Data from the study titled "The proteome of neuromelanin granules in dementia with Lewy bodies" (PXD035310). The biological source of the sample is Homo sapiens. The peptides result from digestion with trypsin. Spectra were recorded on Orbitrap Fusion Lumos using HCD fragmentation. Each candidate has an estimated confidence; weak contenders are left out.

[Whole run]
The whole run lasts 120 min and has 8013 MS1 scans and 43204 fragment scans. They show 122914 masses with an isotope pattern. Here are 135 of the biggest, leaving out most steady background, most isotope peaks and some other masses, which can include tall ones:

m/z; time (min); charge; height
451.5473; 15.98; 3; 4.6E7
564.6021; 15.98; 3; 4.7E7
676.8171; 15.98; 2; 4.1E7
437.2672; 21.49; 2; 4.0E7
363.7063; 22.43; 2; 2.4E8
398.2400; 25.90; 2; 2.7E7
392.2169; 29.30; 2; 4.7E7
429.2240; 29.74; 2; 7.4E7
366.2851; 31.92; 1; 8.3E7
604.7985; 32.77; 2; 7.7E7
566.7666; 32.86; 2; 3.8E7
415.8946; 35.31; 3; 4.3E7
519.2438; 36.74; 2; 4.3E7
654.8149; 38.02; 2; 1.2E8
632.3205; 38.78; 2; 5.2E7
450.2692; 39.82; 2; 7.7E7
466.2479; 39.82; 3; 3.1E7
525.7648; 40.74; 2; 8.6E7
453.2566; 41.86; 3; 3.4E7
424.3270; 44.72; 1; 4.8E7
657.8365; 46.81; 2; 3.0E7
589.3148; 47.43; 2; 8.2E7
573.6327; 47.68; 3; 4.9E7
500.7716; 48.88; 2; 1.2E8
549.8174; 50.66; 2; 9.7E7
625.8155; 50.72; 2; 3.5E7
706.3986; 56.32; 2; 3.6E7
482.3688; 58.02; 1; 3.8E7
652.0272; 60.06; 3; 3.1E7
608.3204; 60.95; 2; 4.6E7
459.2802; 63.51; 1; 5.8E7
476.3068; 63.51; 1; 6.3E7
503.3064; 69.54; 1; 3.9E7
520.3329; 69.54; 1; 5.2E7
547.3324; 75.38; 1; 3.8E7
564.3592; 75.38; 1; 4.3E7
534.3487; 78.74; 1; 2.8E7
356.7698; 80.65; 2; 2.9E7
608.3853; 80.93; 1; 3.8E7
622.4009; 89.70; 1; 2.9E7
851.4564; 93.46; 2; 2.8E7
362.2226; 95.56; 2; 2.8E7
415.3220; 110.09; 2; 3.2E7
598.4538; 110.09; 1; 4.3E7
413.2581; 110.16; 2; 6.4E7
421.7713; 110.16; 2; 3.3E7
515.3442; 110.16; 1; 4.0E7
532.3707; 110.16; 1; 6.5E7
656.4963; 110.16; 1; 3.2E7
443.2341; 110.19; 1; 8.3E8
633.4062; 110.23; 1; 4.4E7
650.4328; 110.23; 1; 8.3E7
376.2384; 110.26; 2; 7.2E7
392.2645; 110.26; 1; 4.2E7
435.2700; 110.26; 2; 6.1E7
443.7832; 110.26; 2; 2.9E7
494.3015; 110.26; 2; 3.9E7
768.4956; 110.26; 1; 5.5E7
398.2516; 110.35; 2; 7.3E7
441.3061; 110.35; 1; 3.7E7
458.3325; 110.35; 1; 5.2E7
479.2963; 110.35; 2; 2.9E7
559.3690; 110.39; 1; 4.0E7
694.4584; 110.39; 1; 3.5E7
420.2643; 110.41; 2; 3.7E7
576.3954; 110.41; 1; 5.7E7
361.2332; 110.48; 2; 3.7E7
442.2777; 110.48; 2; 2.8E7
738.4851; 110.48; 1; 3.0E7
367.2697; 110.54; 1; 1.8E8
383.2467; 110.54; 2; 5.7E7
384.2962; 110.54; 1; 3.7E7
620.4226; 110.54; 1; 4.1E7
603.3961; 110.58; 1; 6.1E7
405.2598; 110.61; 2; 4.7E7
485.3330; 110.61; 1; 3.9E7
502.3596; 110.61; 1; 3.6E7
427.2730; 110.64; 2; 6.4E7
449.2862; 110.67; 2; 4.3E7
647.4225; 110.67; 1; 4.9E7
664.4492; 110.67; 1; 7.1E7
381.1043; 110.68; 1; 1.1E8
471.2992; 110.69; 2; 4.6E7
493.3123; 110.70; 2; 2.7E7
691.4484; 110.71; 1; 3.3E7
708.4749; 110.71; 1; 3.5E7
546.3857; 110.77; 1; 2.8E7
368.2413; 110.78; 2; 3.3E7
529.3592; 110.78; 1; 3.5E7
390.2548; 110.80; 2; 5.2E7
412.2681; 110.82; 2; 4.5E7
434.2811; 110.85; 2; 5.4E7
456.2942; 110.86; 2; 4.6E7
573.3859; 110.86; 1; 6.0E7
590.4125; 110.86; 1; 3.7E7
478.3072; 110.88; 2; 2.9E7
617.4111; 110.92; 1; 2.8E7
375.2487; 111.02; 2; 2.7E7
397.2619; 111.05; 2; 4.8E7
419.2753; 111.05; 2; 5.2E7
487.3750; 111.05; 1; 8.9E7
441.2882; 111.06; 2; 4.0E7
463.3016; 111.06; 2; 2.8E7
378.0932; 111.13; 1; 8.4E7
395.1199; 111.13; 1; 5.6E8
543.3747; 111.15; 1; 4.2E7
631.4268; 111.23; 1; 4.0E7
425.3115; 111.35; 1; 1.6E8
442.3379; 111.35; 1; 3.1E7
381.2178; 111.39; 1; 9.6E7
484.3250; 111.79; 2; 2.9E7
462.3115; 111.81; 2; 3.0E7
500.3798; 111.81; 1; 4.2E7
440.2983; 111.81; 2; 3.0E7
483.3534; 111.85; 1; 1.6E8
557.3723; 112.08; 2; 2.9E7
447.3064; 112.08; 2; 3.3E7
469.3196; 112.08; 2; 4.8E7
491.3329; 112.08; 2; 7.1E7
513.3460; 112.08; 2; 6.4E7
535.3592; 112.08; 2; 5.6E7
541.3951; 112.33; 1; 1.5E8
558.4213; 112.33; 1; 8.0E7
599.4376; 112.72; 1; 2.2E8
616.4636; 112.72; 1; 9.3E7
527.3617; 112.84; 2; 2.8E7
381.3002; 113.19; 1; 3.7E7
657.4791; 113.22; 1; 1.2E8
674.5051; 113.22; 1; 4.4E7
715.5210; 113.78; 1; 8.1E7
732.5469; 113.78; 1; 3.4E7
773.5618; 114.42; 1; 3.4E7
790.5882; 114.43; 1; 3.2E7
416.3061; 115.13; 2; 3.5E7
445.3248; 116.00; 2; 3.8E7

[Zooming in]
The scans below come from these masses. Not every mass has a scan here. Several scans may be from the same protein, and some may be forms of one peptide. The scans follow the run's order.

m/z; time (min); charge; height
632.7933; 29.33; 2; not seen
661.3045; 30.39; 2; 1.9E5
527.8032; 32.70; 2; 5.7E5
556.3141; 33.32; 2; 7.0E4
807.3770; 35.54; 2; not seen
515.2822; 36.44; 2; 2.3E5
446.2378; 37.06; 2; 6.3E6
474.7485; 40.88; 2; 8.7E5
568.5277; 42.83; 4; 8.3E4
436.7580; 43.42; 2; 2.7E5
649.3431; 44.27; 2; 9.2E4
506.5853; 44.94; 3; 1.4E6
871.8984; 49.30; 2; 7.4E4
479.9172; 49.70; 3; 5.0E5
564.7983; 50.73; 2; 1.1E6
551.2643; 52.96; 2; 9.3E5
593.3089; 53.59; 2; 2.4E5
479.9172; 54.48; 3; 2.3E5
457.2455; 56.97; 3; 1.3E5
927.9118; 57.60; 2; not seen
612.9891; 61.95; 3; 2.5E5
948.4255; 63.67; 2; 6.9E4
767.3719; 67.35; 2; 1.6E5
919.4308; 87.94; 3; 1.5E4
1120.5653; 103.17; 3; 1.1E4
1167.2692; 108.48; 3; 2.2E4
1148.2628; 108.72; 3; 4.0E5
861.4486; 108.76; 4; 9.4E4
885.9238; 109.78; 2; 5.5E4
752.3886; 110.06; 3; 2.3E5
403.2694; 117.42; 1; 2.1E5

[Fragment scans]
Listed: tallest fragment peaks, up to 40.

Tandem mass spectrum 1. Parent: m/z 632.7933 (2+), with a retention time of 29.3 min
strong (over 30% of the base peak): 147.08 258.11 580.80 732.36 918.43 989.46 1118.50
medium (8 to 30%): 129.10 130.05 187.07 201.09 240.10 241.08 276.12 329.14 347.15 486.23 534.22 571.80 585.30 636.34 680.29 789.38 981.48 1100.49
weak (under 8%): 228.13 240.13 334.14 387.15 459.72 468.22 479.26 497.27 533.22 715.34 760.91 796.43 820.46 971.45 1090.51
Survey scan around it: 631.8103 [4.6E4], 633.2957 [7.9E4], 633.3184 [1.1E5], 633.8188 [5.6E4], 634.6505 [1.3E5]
Fragment matches:
147.08	y1 +Q
276.12	y2 +E
347.15	y3 +A
533.22	y5 +GE
680.29	y6 +F
486.23	b4
585.30	b5 +V
732.36	b6 +F
789.38	b7 +G
918.43	b8 +E
459.72	b8^2
989.46	b9 +A
1118.50	b10 +E
130.05	y1-NH3
258.11	y2-H2O
329.14	y3-H2O
240.13	b2-NH3
468.22	b4-H2O
715.34	b6-NH3
971.45	b9-H2O
1100.49	b10-H2O
1090.51	a10
187.07	int GE
201.09	int EA
334.14	int FGE
387.15	int GEAE
Peptide: KQNDVFGEAEQ
Posterior probability: 0.99
Runners-up: nothing close

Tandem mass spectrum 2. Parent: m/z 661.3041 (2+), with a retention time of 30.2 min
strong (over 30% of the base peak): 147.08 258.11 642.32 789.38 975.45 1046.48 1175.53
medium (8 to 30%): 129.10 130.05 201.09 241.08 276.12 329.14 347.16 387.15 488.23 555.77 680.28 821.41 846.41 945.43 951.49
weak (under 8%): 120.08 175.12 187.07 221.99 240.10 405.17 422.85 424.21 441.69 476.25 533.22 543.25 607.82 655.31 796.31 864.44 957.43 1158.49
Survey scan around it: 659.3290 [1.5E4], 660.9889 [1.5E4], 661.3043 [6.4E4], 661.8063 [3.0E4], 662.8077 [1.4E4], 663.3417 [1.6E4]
Against scan 1, the neutral mass is about 57.02 Da heavier. The peaks in common include scan 1's y1, y2, y3, y5 and y6. Shifted by that mass: scan 1's b4 to 543.25, b5 to 642.32, b6 to 789.38, b7 to 846.41, b8 to 975.45.
Fragment matches:
147.08	y1 +Q
276.12	y2 +E
347.16	y3 +A
533.22	y5 +GE
680.28	y6 +F
543.25	b4
642.32	b5 +V
789.38	b6 +F
846.41	b7 +G
975.45	b8 +E
488.23	b8^2
1046.48	b9 +A
1175.53	b10 +E
130.05	y1-NH3
258.11	y2-H2O
329.14	y3-H2O
1158.49	b10-NH3
187.07	int GE
201.09	int EA
387.15	int GEAE
405.17	int FGEA
120.08	imm(F)
Peptide: KQND(+57.02)VFGEAEQ
Posterior probability: 0.60
Runners-up: (+57.02)-KQNDVFGEAEQ (0.10)
These differ only in where the modification sits.

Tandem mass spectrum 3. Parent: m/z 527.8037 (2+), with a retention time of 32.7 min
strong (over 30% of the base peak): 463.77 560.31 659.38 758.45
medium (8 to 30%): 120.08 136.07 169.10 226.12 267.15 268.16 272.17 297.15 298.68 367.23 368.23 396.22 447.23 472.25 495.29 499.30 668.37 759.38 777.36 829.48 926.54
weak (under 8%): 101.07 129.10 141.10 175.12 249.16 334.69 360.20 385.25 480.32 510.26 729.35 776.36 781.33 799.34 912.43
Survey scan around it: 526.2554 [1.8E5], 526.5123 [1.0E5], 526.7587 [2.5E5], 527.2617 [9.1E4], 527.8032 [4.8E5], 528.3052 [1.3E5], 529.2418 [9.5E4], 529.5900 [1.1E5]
Fragment matches:
175.12	y1 +R
360.20	y3 +QG
447.23	y4 +S
560.31	y5 +I
659.38	y6 +V
758.45	y7 +V
829.48	y8 +A
926.54	y9 +P
463.77	y9^2
226.12	b3 +GAP
297.15	b4 +A
396.22	b5 +V
495.29	b6 +V
101.07	a2
368.23	a5
141.10	int AP-CO
169.10	int AP
268.16	int PAV
367.23	int PAVV
480.32	int PAVVI
Peptide: GAPAVVISQGR
Posterior probability: 0.99
Runners-up: nothing close

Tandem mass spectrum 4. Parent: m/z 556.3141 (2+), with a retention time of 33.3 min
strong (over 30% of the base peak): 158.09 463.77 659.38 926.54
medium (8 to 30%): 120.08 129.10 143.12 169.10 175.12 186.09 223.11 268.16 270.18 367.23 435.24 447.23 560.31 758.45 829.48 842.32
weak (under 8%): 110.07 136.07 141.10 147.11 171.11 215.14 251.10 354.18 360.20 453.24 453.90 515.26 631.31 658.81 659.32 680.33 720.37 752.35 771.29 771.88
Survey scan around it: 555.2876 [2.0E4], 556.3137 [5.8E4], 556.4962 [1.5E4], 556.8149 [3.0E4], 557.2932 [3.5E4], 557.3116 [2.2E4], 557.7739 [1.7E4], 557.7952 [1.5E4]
Compared with scan 3, this peptide measures about 57.02 Da heavier. The peaks in common include that scan's y3, y4, y5, y6, y7, y8, y9 and y9^2. Shifted by that mass: that scan's b4 to 354.18, b5 to 453.24.
Fragment matches:
175.12	y1 +R
360.20	y3 +QG
447.23	y4 +S
560.31	y5 +I
659.38	y6 +V
758.45	y7 +V
829.48	y8 +A
926.54	y9 +P
463.77	y9^2
186.09	b2 +(+57.02)-GA
354.18	b4 +PA
453.24	b5 +V
158.09	a2
141.10	int AP-CO
143.12	int AV-CO
169.10	int AP
171.11	int AV
268.16	int PAV
270.18	int AVV
367.23	int PAVV
Peptide: (+57.02)-GAPAVVISQGR
Posterior probability: 0.70
Runners-up: nothing close

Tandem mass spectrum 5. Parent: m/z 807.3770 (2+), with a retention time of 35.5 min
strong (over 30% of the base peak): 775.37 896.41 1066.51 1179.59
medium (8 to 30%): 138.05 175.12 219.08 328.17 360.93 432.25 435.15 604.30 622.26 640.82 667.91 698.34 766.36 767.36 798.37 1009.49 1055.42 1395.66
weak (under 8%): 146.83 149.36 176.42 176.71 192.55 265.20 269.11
Fragment matches:
175.12	y1 +R
432.25	y3 +KE
604.30	y5 +GD
767.36	y6 +Y
896.41	y7 +E
1009.49	y8 +I
1066.51	y9 +G
1179.59	y10 +L
640.82	y11^2 +T
1395.66	y12 +D
698.34	y12^2
219.08	b2 +AM(+15.99)
435.15	b4 +DT
775.37	precursor-CH4SO^2
798.37	precursor-H2O^2
Peptide: AM(+15.99)DTLGIEYGDKER
Posterior probability: 0.99
Runners-up: nothing close

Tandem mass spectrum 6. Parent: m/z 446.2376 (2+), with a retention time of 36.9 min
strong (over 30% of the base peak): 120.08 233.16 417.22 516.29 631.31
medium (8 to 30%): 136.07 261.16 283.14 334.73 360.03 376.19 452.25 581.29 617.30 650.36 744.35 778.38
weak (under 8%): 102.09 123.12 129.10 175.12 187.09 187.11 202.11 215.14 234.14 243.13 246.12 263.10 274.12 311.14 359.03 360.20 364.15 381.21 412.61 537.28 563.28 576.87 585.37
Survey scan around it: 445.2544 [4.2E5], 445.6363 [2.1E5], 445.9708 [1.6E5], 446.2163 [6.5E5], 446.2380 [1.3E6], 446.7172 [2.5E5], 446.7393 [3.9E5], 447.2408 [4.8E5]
Fragment matches:
175.12	y1 +R
360.20	y3 +GQ
417.22	y4 +G
516.29	y5 +V
631.31	y6 +D
778.38	y7 +F
261.16	b2 +LF
376.19	b3 +D
233.16	a2
263.10	int FD
120.08	imm(F)
Peptide: LFDVGGQR
Posterior probability: 0.99
Runners-up: nothing close
Apparently also in the isolation window: FYEAFSK, charge 2, m/z 446.22; its peaks: y2 234.14, b2 311.14, y3 381.21, y4 452.25, y5 581.29, y6 744.35

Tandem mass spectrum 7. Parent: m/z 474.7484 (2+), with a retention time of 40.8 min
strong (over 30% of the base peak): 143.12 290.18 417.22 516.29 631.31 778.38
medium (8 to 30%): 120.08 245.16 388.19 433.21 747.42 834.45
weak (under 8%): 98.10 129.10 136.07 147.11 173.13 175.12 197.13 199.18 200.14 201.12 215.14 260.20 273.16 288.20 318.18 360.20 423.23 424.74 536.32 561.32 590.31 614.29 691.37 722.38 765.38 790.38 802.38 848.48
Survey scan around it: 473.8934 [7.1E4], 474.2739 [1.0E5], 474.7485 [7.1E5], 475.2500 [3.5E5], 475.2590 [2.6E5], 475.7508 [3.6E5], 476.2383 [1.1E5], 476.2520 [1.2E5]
Compared with scan 6, this peptide measures about 57.02 Da heavier. Recurring here: scan 6's y1, y3, y4, y5, y6 and y7. Shifted by that mass: scan 6's b2 to 318.18, b3 to 433.21.
Fragment matches:
175.12	y1 +R
360.20	y3 +GQ
417.22	y4 +G
516.29	y5 +V
631.31	y6 +D
778.38	y7 +F
318.18	b2 +(+57.02)-LF
433.21	b3 +D
614.29	y6-NH3
143.12	a1
290.18	a2
120.08	imm(F)
Peptide: (+57.02)-LFDVGGQR
Posterior probability: 0.85
Runners-up: nothing close

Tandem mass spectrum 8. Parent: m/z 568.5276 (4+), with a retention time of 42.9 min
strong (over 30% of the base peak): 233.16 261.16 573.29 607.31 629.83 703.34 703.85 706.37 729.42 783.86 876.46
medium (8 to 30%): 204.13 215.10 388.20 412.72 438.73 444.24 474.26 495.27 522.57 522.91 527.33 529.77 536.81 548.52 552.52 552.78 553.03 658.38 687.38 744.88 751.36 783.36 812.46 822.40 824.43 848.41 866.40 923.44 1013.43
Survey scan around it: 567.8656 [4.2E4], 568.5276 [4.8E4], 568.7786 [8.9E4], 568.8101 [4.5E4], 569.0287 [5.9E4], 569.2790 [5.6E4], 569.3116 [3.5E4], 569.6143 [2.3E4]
Fragment matches:
204.13	y2 +GK
474.26	y5 +AAQ
687.38	y7 +NV
824.43	y8 +H
412.72	y8^2
529.77	y10^2 +YA
573.29	y11^2 +S
629.83	y12^2 +I
703.34	y13^2 +M(+15.99)
783.36	y14^2 +C(+57.02)
522.57	y14^3
444.24	b4
607.31	b5 +Y
706.37	b6 +V
866.40	b7 +C(+57.02)
1013.43	b8 +M(+15.99)
751.36	y14-CH4SO^2
552.52	precursor-CH4SO^4
522.91	y14^3 isotope
552.78	precursor-CH4SO^4 isotope
553.03	precursor-CH4SO^4 2nd isotope
703.85	y13^2 isotope
783.86	y14^2 isotope
Peptide: KSDIYVC(+57.02)M(+15.99)ISYAHNVAAQGK
Posterior probability: 0.99
Runners-up: nothing close

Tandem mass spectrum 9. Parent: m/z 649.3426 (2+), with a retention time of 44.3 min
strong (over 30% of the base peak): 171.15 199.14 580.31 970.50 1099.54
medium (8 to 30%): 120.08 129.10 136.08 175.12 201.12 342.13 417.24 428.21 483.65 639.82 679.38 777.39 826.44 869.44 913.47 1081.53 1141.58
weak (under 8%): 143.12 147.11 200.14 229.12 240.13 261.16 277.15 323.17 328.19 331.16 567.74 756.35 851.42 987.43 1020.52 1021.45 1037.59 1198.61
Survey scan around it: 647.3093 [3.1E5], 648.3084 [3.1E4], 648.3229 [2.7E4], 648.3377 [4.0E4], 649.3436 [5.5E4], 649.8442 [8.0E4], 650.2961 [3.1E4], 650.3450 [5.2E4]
Fragment matches:
147.11	y1 +K
261.16	y3 +GG
417.24	y4 +K(+27.99)
580.31	y5 +Y
679.38	y6 +V
826.44	y7 +F
913.47	y8 +S
970.50	y9 +G
1099.54	y10 +E
1198.61	y11 +V
199.14	b2 +VV
328.19	b3 +E
129.10	y1-H2O
1081.53	y10-H2O
171.15	a2
201.12	int VE-CO
229.12	int VE
120.08	imm(F)
136.08	imm(Y)
Peptide: VVEGSFVYK(+27.99)GGK
Posterior probability: 0.90
Runners-up: nothing close

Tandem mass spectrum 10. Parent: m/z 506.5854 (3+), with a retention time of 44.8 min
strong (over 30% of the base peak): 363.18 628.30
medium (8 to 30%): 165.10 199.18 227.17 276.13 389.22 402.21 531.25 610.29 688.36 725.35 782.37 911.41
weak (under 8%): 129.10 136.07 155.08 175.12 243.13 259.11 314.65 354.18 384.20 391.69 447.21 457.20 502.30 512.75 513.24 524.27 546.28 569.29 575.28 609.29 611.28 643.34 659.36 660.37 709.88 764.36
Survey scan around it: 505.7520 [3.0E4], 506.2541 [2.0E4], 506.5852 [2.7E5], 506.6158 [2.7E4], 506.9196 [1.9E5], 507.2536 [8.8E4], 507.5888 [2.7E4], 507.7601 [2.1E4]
Fragment matches: nothing assigned
Peptide: no confident match

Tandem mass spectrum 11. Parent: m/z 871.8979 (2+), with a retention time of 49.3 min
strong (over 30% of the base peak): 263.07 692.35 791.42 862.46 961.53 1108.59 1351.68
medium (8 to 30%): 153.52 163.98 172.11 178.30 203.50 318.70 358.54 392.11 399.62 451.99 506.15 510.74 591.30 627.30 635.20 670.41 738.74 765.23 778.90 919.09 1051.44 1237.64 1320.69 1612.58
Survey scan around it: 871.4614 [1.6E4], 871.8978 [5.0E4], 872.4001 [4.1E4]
Fragment matches:
591.30	y6
692.35	y7 +T
791.42	y8 +V
862.46	y9 +A
961.53	y10 +V
1108.59	y11 +F
1237.64	y12 +E
1351.68	y13 +N
263.07	b2 +M(+15.99)D
392.11	b3 +E
506.15	b4 +N
635.20	b5 +E
1051.44	b9
765.23	b6-NH3
Peptide: M(+15.99)DENEFVAVTSTNAAK
Posterior probability: 0.99
Runners-up: nothing close

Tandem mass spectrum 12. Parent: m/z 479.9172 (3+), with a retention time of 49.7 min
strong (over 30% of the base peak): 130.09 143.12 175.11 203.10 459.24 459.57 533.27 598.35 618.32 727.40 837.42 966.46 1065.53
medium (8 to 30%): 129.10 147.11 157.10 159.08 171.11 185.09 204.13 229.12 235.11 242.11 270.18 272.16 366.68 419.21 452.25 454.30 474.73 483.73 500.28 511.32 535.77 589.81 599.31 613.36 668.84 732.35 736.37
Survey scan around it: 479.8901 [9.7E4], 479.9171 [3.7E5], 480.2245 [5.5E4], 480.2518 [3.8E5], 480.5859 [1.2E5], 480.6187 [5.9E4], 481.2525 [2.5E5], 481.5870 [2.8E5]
Fragment matches: nothing assigned
Peptide: unknown

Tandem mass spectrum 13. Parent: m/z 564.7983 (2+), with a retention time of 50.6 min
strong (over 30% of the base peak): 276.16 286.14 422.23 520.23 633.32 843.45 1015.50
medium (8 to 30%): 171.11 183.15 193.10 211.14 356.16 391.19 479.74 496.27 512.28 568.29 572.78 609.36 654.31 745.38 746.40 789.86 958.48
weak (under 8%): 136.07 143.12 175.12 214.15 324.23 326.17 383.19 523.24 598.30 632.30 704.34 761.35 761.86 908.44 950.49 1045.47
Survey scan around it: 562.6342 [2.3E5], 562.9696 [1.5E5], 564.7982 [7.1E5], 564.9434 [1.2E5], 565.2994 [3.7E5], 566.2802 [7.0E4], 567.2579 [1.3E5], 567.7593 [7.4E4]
Fragment matches:
175.12	y1 +R
276.16	y2 +T
391.19	y3 +D
520.23	y4 +E
633.32	y5 +L
746.40	y6 +L
843.45	y7 +P
422.23	y7^2
958.48	y8 +D
479.74	y8^2
1015.50	y9 +G
171.11	b2 +IG
286.14	b3 +D
383.19	b4 +P
496.27	b5 +L
609.36	b6 +L
143.12	a2
183.15	int PL-CO
211.14	int PL
324.23	int PLL
326.17	int DPL
568.29	int PLLED
Peptide: IGDPLLEDTR
Posterior probability: 0.99
Runners-up: nothing close

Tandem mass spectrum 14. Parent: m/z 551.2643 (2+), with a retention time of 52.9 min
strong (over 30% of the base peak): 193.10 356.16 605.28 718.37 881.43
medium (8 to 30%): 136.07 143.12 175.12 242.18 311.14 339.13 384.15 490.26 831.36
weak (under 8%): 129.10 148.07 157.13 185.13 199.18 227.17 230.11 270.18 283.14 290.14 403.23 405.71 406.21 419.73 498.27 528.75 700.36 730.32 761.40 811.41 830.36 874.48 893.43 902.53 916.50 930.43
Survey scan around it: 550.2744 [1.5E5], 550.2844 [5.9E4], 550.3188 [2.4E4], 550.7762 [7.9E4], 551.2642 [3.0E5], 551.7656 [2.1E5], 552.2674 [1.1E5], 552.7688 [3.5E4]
Fragment matches:
175.12	y1 +R
290.14	y2 +D
403.23	y3 +L
490.26	y4 +S
605.28	y5 +D
718.37	y6 +L
881.43	y7 +Y
384.15	b2 +(+57.02)-YY
700.36	y6-H2O
193.10	a1
356.16	a2
136.07	imm(Y)
Peptide: (+57.02)-YYLDSLDR
Posterior probability: 0.80
Runners-up: nothing close

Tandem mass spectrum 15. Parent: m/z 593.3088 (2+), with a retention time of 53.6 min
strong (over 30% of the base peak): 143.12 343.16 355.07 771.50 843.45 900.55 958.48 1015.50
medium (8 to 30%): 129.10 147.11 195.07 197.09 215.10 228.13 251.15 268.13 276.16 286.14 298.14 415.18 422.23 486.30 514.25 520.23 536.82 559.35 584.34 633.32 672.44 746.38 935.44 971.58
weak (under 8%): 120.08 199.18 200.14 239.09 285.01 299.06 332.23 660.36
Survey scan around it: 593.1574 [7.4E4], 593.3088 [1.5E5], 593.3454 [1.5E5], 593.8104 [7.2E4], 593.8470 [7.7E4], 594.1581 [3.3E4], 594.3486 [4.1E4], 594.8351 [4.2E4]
Compared with scan 13, the neutral mass is about 57.02 Da heavier. The peaks in common include that scan's y2, y4, y5, y7, y7^2, y8 and y9. Shifted by that mass: scan 13's b2 to 228.13, b3 to 343.16.
Fragment matches:
276.16	y2 +TR
520.23	y4 +ED
633.32	y5 +L
843.45	y7 +PL
422.23	y7^2
958.48	y8 +D
1015.50	y9 +G
228.13	b2 +(+57.02)-IG
343.16	b3 +D
143.12	a1
200.14	a2
Peptide: (+57.02)-IGDPLLEDTR
Posterior probability: 0.85
Runners-up: nothing close

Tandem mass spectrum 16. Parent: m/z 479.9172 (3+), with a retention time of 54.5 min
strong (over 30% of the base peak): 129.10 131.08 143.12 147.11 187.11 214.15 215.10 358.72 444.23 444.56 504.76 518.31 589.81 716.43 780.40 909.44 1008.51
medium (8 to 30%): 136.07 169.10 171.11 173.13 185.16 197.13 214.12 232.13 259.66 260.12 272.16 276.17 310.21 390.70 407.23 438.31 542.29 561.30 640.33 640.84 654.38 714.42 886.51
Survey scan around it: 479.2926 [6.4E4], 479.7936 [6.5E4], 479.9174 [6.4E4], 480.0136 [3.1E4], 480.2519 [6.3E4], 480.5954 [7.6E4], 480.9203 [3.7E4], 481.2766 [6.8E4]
Fragment matches:
147.11	y1 +K
542.29	y4 +FTF
780.40	y6 +TH
390.70	y6^2
909.44	y7 +E
1008.51	y8 +V
504.76	y8^2
561.30	y9^2 +I
589.81	y10^2 +G
640.33	y11^2 +T
260.12	b2 +(+57.02)-TT
129.10	y1-H2O
276.17	y2-H2O
131.08	a1
232.13	a2
143.12	int GI-CO
171.11	int GI
272.16	int TGI
640.84	y11^2 isotope
Peptide: (+57.02)-TTGIVETHFTFK
Posterior probability: 0.60
Runners-up: nothing close

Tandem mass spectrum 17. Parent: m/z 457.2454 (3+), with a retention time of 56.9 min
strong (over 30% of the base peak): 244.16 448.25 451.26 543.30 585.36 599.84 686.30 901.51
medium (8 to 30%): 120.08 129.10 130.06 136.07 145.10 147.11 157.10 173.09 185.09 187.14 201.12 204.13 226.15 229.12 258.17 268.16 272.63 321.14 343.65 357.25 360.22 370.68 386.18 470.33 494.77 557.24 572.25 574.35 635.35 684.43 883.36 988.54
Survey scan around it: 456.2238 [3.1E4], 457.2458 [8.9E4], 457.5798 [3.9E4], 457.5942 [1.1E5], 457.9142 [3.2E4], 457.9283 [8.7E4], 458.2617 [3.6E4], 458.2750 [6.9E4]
Fragment matches:
147.11	y1 +K
244.16	y2 +P
357.25	y3 +I
470.33	y4 +L
585.36	y5 +D
684.43	y6 +V
386.18	b3 +(+57.02)-GRD
572.25	b4 +W
686.30	b5 +N
343.65	b5^2
129.10	y1-H2O
226.15	y2-H2O
883.36	b7-NH3
Peptide: (+57.02)-GRDWNVDLIPK
Posterior probability: 0.70
Runners-up: nothing close

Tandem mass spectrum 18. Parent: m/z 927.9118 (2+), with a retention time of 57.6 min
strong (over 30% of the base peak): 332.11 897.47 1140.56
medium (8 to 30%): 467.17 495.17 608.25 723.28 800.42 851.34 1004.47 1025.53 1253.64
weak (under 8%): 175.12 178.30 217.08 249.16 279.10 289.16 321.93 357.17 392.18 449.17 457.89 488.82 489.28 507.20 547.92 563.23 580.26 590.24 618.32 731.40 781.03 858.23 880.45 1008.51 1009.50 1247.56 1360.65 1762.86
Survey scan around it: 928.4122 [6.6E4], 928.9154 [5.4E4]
Fragment matches:
175.12	y1 +R
289.16	y2 +N
489.28	y4 +TV
618.32	y5 +E
731.40	y6 +L
1004.47	y8 +P(+15.99)C(+57.02)
1247.56	y10 +DQ
1360.65	y11 +L
217.08	b2 +TD
332.11	b3 +D
495.17	b4 +Y
608.25	b5 +L
723.28	b6 +D
851.34	b7 +Q
590.24	b5-H2O
467.17	a4
580.26	a5
357.17	int LDQ
392.18	int DYL
507.20	int DDYL
Peptide: TDDYLDQP(+15.99)C(+57.02)LETVNR
Posterior probability: 0.90
Runners-up: nothing close

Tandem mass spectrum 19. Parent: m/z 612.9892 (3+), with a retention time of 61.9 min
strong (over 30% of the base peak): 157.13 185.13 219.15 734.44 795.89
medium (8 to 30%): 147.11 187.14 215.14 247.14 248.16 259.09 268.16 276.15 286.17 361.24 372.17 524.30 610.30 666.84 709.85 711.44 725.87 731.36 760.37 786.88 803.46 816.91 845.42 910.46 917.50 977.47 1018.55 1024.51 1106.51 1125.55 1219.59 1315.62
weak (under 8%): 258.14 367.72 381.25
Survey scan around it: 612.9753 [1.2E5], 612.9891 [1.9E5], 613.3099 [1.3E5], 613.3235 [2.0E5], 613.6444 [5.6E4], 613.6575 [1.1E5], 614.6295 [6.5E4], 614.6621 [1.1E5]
Fragment matches: nothing assigned
Peptide: none found

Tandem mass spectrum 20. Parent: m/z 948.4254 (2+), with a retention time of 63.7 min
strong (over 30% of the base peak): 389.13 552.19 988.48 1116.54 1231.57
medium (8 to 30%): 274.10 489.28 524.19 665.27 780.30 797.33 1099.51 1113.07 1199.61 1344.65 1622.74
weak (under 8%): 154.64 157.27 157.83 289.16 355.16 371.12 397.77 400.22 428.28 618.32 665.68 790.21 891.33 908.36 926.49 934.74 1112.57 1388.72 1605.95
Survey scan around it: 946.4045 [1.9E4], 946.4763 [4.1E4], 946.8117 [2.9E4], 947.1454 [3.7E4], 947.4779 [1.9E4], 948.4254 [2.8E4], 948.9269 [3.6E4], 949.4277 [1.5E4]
Against scan 18, the neutral mass is about 41.03 Da heavier. Shared peaks include scan 18's y2, y4 and y5.
Fragment matches:
289.16	y2 +NR
489.28	y4 +TV
618.32	y5 +E
988.48	y8 +PC(+57.02)L
1116.54	y9 +Q
1231.57	y10 +D
1344.65	y11 +L
1622.74	y13 +DY
274.10	b2 +(+57.02)-TD
389.13	b3 +D
552.19	b4 +Y
665.27	b5 +L
780.30	b6 +D
908.36	b7 +Q
1099.51	y9-NH3
371.12	b3-H2O
891.33	b7-NH3
524.19	a4
Peptide: (+57.02)-TDDYLDQPC(+57.02)LETVNR
Posterior probability: 0.60
Runners-up: TD(+57.02)DYLDQPC(+57.02)LETVNR (0.10)
These differ only in where the modification sits.

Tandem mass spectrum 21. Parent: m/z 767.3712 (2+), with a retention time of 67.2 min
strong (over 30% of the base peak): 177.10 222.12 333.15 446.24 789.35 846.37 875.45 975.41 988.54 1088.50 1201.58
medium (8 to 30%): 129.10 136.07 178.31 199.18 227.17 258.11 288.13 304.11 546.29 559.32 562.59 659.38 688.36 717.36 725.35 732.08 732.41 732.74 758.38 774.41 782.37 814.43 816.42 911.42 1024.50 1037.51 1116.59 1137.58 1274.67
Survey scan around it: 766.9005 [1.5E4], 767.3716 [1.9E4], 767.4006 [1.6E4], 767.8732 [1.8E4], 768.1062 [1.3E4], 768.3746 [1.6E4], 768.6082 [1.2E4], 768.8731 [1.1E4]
Fragment matches:
789.35	y7
846.37	y8 +G
975.41	y9 +E
1088.50	y10 +L
1201.58	y11 +L
333.15	b2 +(+57.02)-FQ
446.24	b3 +L
559.32	b4 +L
688.36	b5 +E
725.35	y7-CH4SO
782.37	y8-CH4SO
911.42	y9-CH4SO
1024.50	y10-CH4SO
1137.58	y11-CH4SO
177.10	a1
199.18	int LL-CO
227.17	int LL
Peptide: (+57.02)-FQLLEGPPESM(+15.99)GR
Posterior probability: 0.35
Runners-up: nothing close

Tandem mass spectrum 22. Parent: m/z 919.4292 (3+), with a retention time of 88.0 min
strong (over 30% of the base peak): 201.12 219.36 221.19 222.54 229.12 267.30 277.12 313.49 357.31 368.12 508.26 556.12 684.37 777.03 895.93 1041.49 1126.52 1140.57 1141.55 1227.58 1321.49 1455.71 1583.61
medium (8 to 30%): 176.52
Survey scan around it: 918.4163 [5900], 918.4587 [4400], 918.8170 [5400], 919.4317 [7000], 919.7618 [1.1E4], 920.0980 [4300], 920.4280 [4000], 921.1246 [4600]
Fragment matches:
1041.49	y9
1140.57	y10 +V
1227.58	y11 +S
1455.71	y13 +DL
895.93	y16^2 +TAY
1126.52	y20^2
229.12	b2 +EV
201.12	a2
277.12	int FE
Peptide: EVFESM(+15.99)NLTAYDLSVDTLDVHADR
Posterior probability: 0.90
Runners-up: nothing close

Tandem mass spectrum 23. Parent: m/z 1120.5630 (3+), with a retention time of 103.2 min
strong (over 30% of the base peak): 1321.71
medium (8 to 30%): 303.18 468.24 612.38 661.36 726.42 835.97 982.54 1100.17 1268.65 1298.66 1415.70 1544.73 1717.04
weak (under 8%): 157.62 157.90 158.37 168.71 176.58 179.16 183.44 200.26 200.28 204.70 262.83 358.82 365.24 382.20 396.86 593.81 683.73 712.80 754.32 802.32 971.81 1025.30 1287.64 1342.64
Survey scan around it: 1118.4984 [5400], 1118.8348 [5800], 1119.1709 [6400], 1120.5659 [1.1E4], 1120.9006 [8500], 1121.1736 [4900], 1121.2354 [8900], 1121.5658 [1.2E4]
Fragment matches:
303.18	y2 +QR
612.38	y5 +PLV
726.42	y6 +N
982.54	y8 +QQ
1321.71	y11 +PEL
661.36	y11^2
1415.70	b13
1544.73	b14 +E
1268.65	b12-H2O
468.24	int PELQ
Peptide: (+57.02)-KLDLDNSGSLSVEEFM(+15.99)SLPELQQNPLVQR
Posterior probability: 0.20
Runners-up: K(+57.02)LDLDNSGSLSVEEFM(+15.99)SLPELQQNPLVQR (0.05)
These differ only in where the modification sits.

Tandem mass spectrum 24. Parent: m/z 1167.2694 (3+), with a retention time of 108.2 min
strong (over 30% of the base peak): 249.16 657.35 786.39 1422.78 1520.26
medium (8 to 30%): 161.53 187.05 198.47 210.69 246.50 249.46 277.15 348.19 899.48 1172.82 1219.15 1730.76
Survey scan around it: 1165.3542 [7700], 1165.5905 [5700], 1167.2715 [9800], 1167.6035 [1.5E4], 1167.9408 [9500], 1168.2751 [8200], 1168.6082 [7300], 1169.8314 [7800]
Fragment matches:
657.35	y5
786.39	y6 +E
899.48	y7 +L
1422.78	y12
1520.26	y27^2
277.15	b2 +YI
348.19	b3 +A
249.16	a2
Peptide: YIAIASTTVETTDPEKEVEPALELLEPID(+57.02)QK
Posterior probability: 0.35
Runners-up: nothing close

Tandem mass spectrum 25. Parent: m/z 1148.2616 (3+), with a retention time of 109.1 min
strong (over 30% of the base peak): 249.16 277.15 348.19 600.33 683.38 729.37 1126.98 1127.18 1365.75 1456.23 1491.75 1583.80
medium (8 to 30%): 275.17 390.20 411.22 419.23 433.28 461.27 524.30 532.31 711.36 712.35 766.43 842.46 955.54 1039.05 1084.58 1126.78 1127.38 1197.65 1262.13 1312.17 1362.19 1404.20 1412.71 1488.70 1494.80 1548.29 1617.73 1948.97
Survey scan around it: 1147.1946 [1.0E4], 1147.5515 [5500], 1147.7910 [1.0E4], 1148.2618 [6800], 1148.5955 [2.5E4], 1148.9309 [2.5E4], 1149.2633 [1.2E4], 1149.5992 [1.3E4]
Fragment matches:
275.17	y2 +QK
390.20	y3 +D
600.33	y5 +PI
729.37	y6 +E
842.46	y7 +L
955.54	y8 +L
1084.58	y9 +E
1365.75	y12 +PAL
683.38	y12^2
1494.80	y13 +E
1039.05	y18^2
1262.13	y22^2
1362.19	y24^2 +TV
1412.71	y25^2 +T
1456.23	y26^2 +S
1491.75	y27^2 +A
1548.29	y28^2 +I
1583.80	y29^2 +A
277.15	b2 +YI
348.19	b3 +A
461.27	b4 +I
532.31	b5 +A
1948.97	b18
711.36	y6-H2O
712.35	y6-NH3
1404.20	y25-NH3^2
249.16	a2
433.28	a4
411.22	int EPAL
524.30	int PALEL
Peptide: YIAIASTTVETTDPEKEVEPALELLEPIDQK
Posterior probability: 0.99
Runners-up: nothing close

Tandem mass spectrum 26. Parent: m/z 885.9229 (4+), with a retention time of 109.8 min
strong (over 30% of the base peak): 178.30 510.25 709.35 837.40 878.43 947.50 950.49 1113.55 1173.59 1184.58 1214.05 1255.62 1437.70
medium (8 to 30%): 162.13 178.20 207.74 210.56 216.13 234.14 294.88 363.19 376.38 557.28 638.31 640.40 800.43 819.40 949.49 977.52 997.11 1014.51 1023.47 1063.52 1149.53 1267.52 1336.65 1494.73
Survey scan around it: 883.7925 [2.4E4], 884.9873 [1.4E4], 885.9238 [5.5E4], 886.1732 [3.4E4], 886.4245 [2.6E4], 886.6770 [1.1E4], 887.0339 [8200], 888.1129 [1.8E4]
Fragment matches:
234.14	y2 +SK
363.19	y3 +E
510.25	y4 +F
638.31	y5 +Q
709.35	y6 +A
837.40	y7 +Q
950.49	y8 +I
1113.55	y9 +Y
557.28	y9^2
1184.58	y10 +A
1255.62	y11 +A
1023.47	y18^2
216.13	b2 +KS
640.40	b6
800.43	b7 +C(+57.02)
947.50	b8 +F
1173.59	b10 +PE
1336.65	b11 +Y
1437.70	b12 +T
1494.73	b13 +G
1214.05	b22^2
819.40	y7-H2O
Peptide: KSPLTIC(+57.02)FPEYTGPNTYEDAAAYIQAQFESK picked at isotope +1
Posterior probability: 0.99
Runners-up: nothing close

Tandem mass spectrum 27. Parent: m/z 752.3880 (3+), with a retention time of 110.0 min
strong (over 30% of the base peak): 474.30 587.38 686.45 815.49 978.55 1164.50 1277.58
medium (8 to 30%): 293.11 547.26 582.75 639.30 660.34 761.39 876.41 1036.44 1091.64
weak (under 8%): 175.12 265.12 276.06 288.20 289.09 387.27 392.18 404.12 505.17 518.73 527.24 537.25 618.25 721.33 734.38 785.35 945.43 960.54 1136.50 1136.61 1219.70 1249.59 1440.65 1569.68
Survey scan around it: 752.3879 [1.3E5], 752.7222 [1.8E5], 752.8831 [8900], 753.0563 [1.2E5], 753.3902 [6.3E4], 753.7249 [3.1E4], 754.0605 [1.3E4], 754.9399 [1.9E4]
Fragment matches:
175.12	y1 +R
288.20	y2 +I
387.27	y3 +V
474.30	y4 +S
587.38	y5 +L
686.45	y6 +V
815.49	y7 +E
978.55	y8 +Y
1091.64	y9 +I
1219.70	y10 +Q
547.26	b4
660.34	b5 +L
761.39	b6 +T
876.41	b7 +D
1036.44	b8 +C(+57.02)
518.73	b8^2
1164.50	b9 +Q
582.75	b9^2
1277.58	b10 +I
639.30	b10^2
1440.65	b11 +Y
1569.68	b12 +E
785.35	b12^2
960.54	y8-H2O
1136.50	a9
1249.59	a10
265.12	int YE-CO
276.06	int DC(+57.02)
289.09	int C(+57.02)Q
293.11	int YE
392.18	int YEV
404.12	int DC(+57.02)Q
505.17	int TDC(+57.02)Q
Peptide: DRFQLTDC(+57.02)QIYEVLSVIR
Posterior probability: 0.99
Runners-up: nothing close

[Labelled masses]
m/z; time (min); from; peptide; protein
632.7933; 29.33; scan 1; KQNDVFGEAEQ; GDI1
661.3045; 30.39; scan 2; KQND(+57.02)VFGEAEQ (uncertain); GDI1, if the peptide is right
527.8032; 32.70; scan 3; GAPAVVISQGR; DPYSL4
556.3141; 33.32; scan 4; (+57.02)-GAPAVVISQGR (uncertain); DPYSL4, if the peptide is right
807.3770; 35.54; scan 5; AM(+15.99)DTLGIEYGDKER; GNAO1
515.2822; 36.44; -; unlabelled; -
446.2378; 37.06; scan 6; LFDVGGQR; GNAO1
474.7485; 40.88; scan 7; (+57.02)-LFDVGGQR; GNAO1
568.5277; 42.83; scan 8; KSDIYVC(+57.02)M(+15.99)ISYAHNVAAQGK; GDI1
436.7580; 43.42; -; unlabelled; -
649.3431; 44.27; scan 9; VVEGSFVYK(+27.99)GGK; GDI1
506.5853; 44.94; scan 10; unlabelled; -
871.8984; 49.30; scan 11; M(+15.99)DENEFVAVTSTNAAK; DPYSL4
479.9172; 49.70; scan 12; unlabelled; -
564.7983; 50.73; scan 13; IGDPLLEDTR; ALDH9A1
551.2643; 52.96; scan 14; (+57.02)-YYLDSLDR (uncertain); GNAO1, if the peptide is right
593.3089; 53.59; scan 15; (+57.02)-IGDPLLEDTR; ALDH9A1
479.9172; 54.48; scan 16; (+57.02)-TTGIVETHFTFK (uncertain); GNAO1 (or a close relative), if the peptide is right
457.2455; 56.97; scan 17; (+57.02)-GRDWNVDLIPK (uncertain); GDI1 (or a close relative), if the peptide is right
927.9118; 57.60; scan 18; TDDYLDQP(+15.99)C(+57.02)LETVNR; GDI1
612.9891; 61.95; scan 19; unlabelled; -
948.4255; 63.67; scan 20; (+57.02)-TDDYLDQPC(+57.02)LETVNR (uncertain); GDI1, if the peptide is right
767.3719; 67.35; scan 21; (+57.02)-FQLLEGPPESM(+15.99)GR (only a guess); GDI1, if the peptide is right
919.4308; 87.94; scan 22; EVFESM(+15.99)NLTAYDLSVDTLDVHADR; AMPD2
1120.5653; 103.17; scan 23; (+57.02)-KLDLDNSGSLSVEEFM(+15.99)SLPELQQNPLVQR (only a guess); PPP3R1, if the peptide is right
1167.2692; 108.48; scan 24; YIAIASTTVETTDPEKEVEPALELLEPID(+57.02)QK (only a guess); GDI1, if the peptide is right
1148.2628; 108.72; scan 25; YIAIASTTVETTDPEKEVEPALELLEPIDQK; GDI1
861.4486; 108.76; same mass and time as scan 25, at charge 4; YIAIASTTVETTDPEKEVEPALELLEPIDQK; GDI1
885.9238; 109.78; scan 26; KSPLTIC(+57.02)FPEYTGPNTYEDAAAYIQAQFESK picked at isotope +1; GNAO1
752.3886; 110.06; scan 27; DRFQLTDC(+57.02)QIYEVLSVIR; DPYSL2
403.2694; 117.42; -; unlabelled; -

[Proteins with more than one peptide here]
- Scans 1, 8, 9, 18 and 25: 5 peptides of Rab GDP dissociation inhibitor alpha (GDI1, P31150). These scans cover residues 104-115, 194-208, 329-379 and 437-447 of its 447 residues. Scans 2, 17, 20, 21 and 24 may belong here too.
- Scans 3 and 11: 2 peptides of Dihydropyrimidinase-related protein 4 (DPYSL4, O14531). These scans cover residues 375-390 and 441-451 of its 572 residues. Scan 4 may belong here too.
- Scans 5, 6, 7 and 26: 3 peptides of Guanine nucleotide-binding protein G(o) subunit alpha (GNAO1, P09471). These scans cover residues 87-100, 199-206 and 281-311 of its 354 residues. Scans 14 and 16 may belong here too.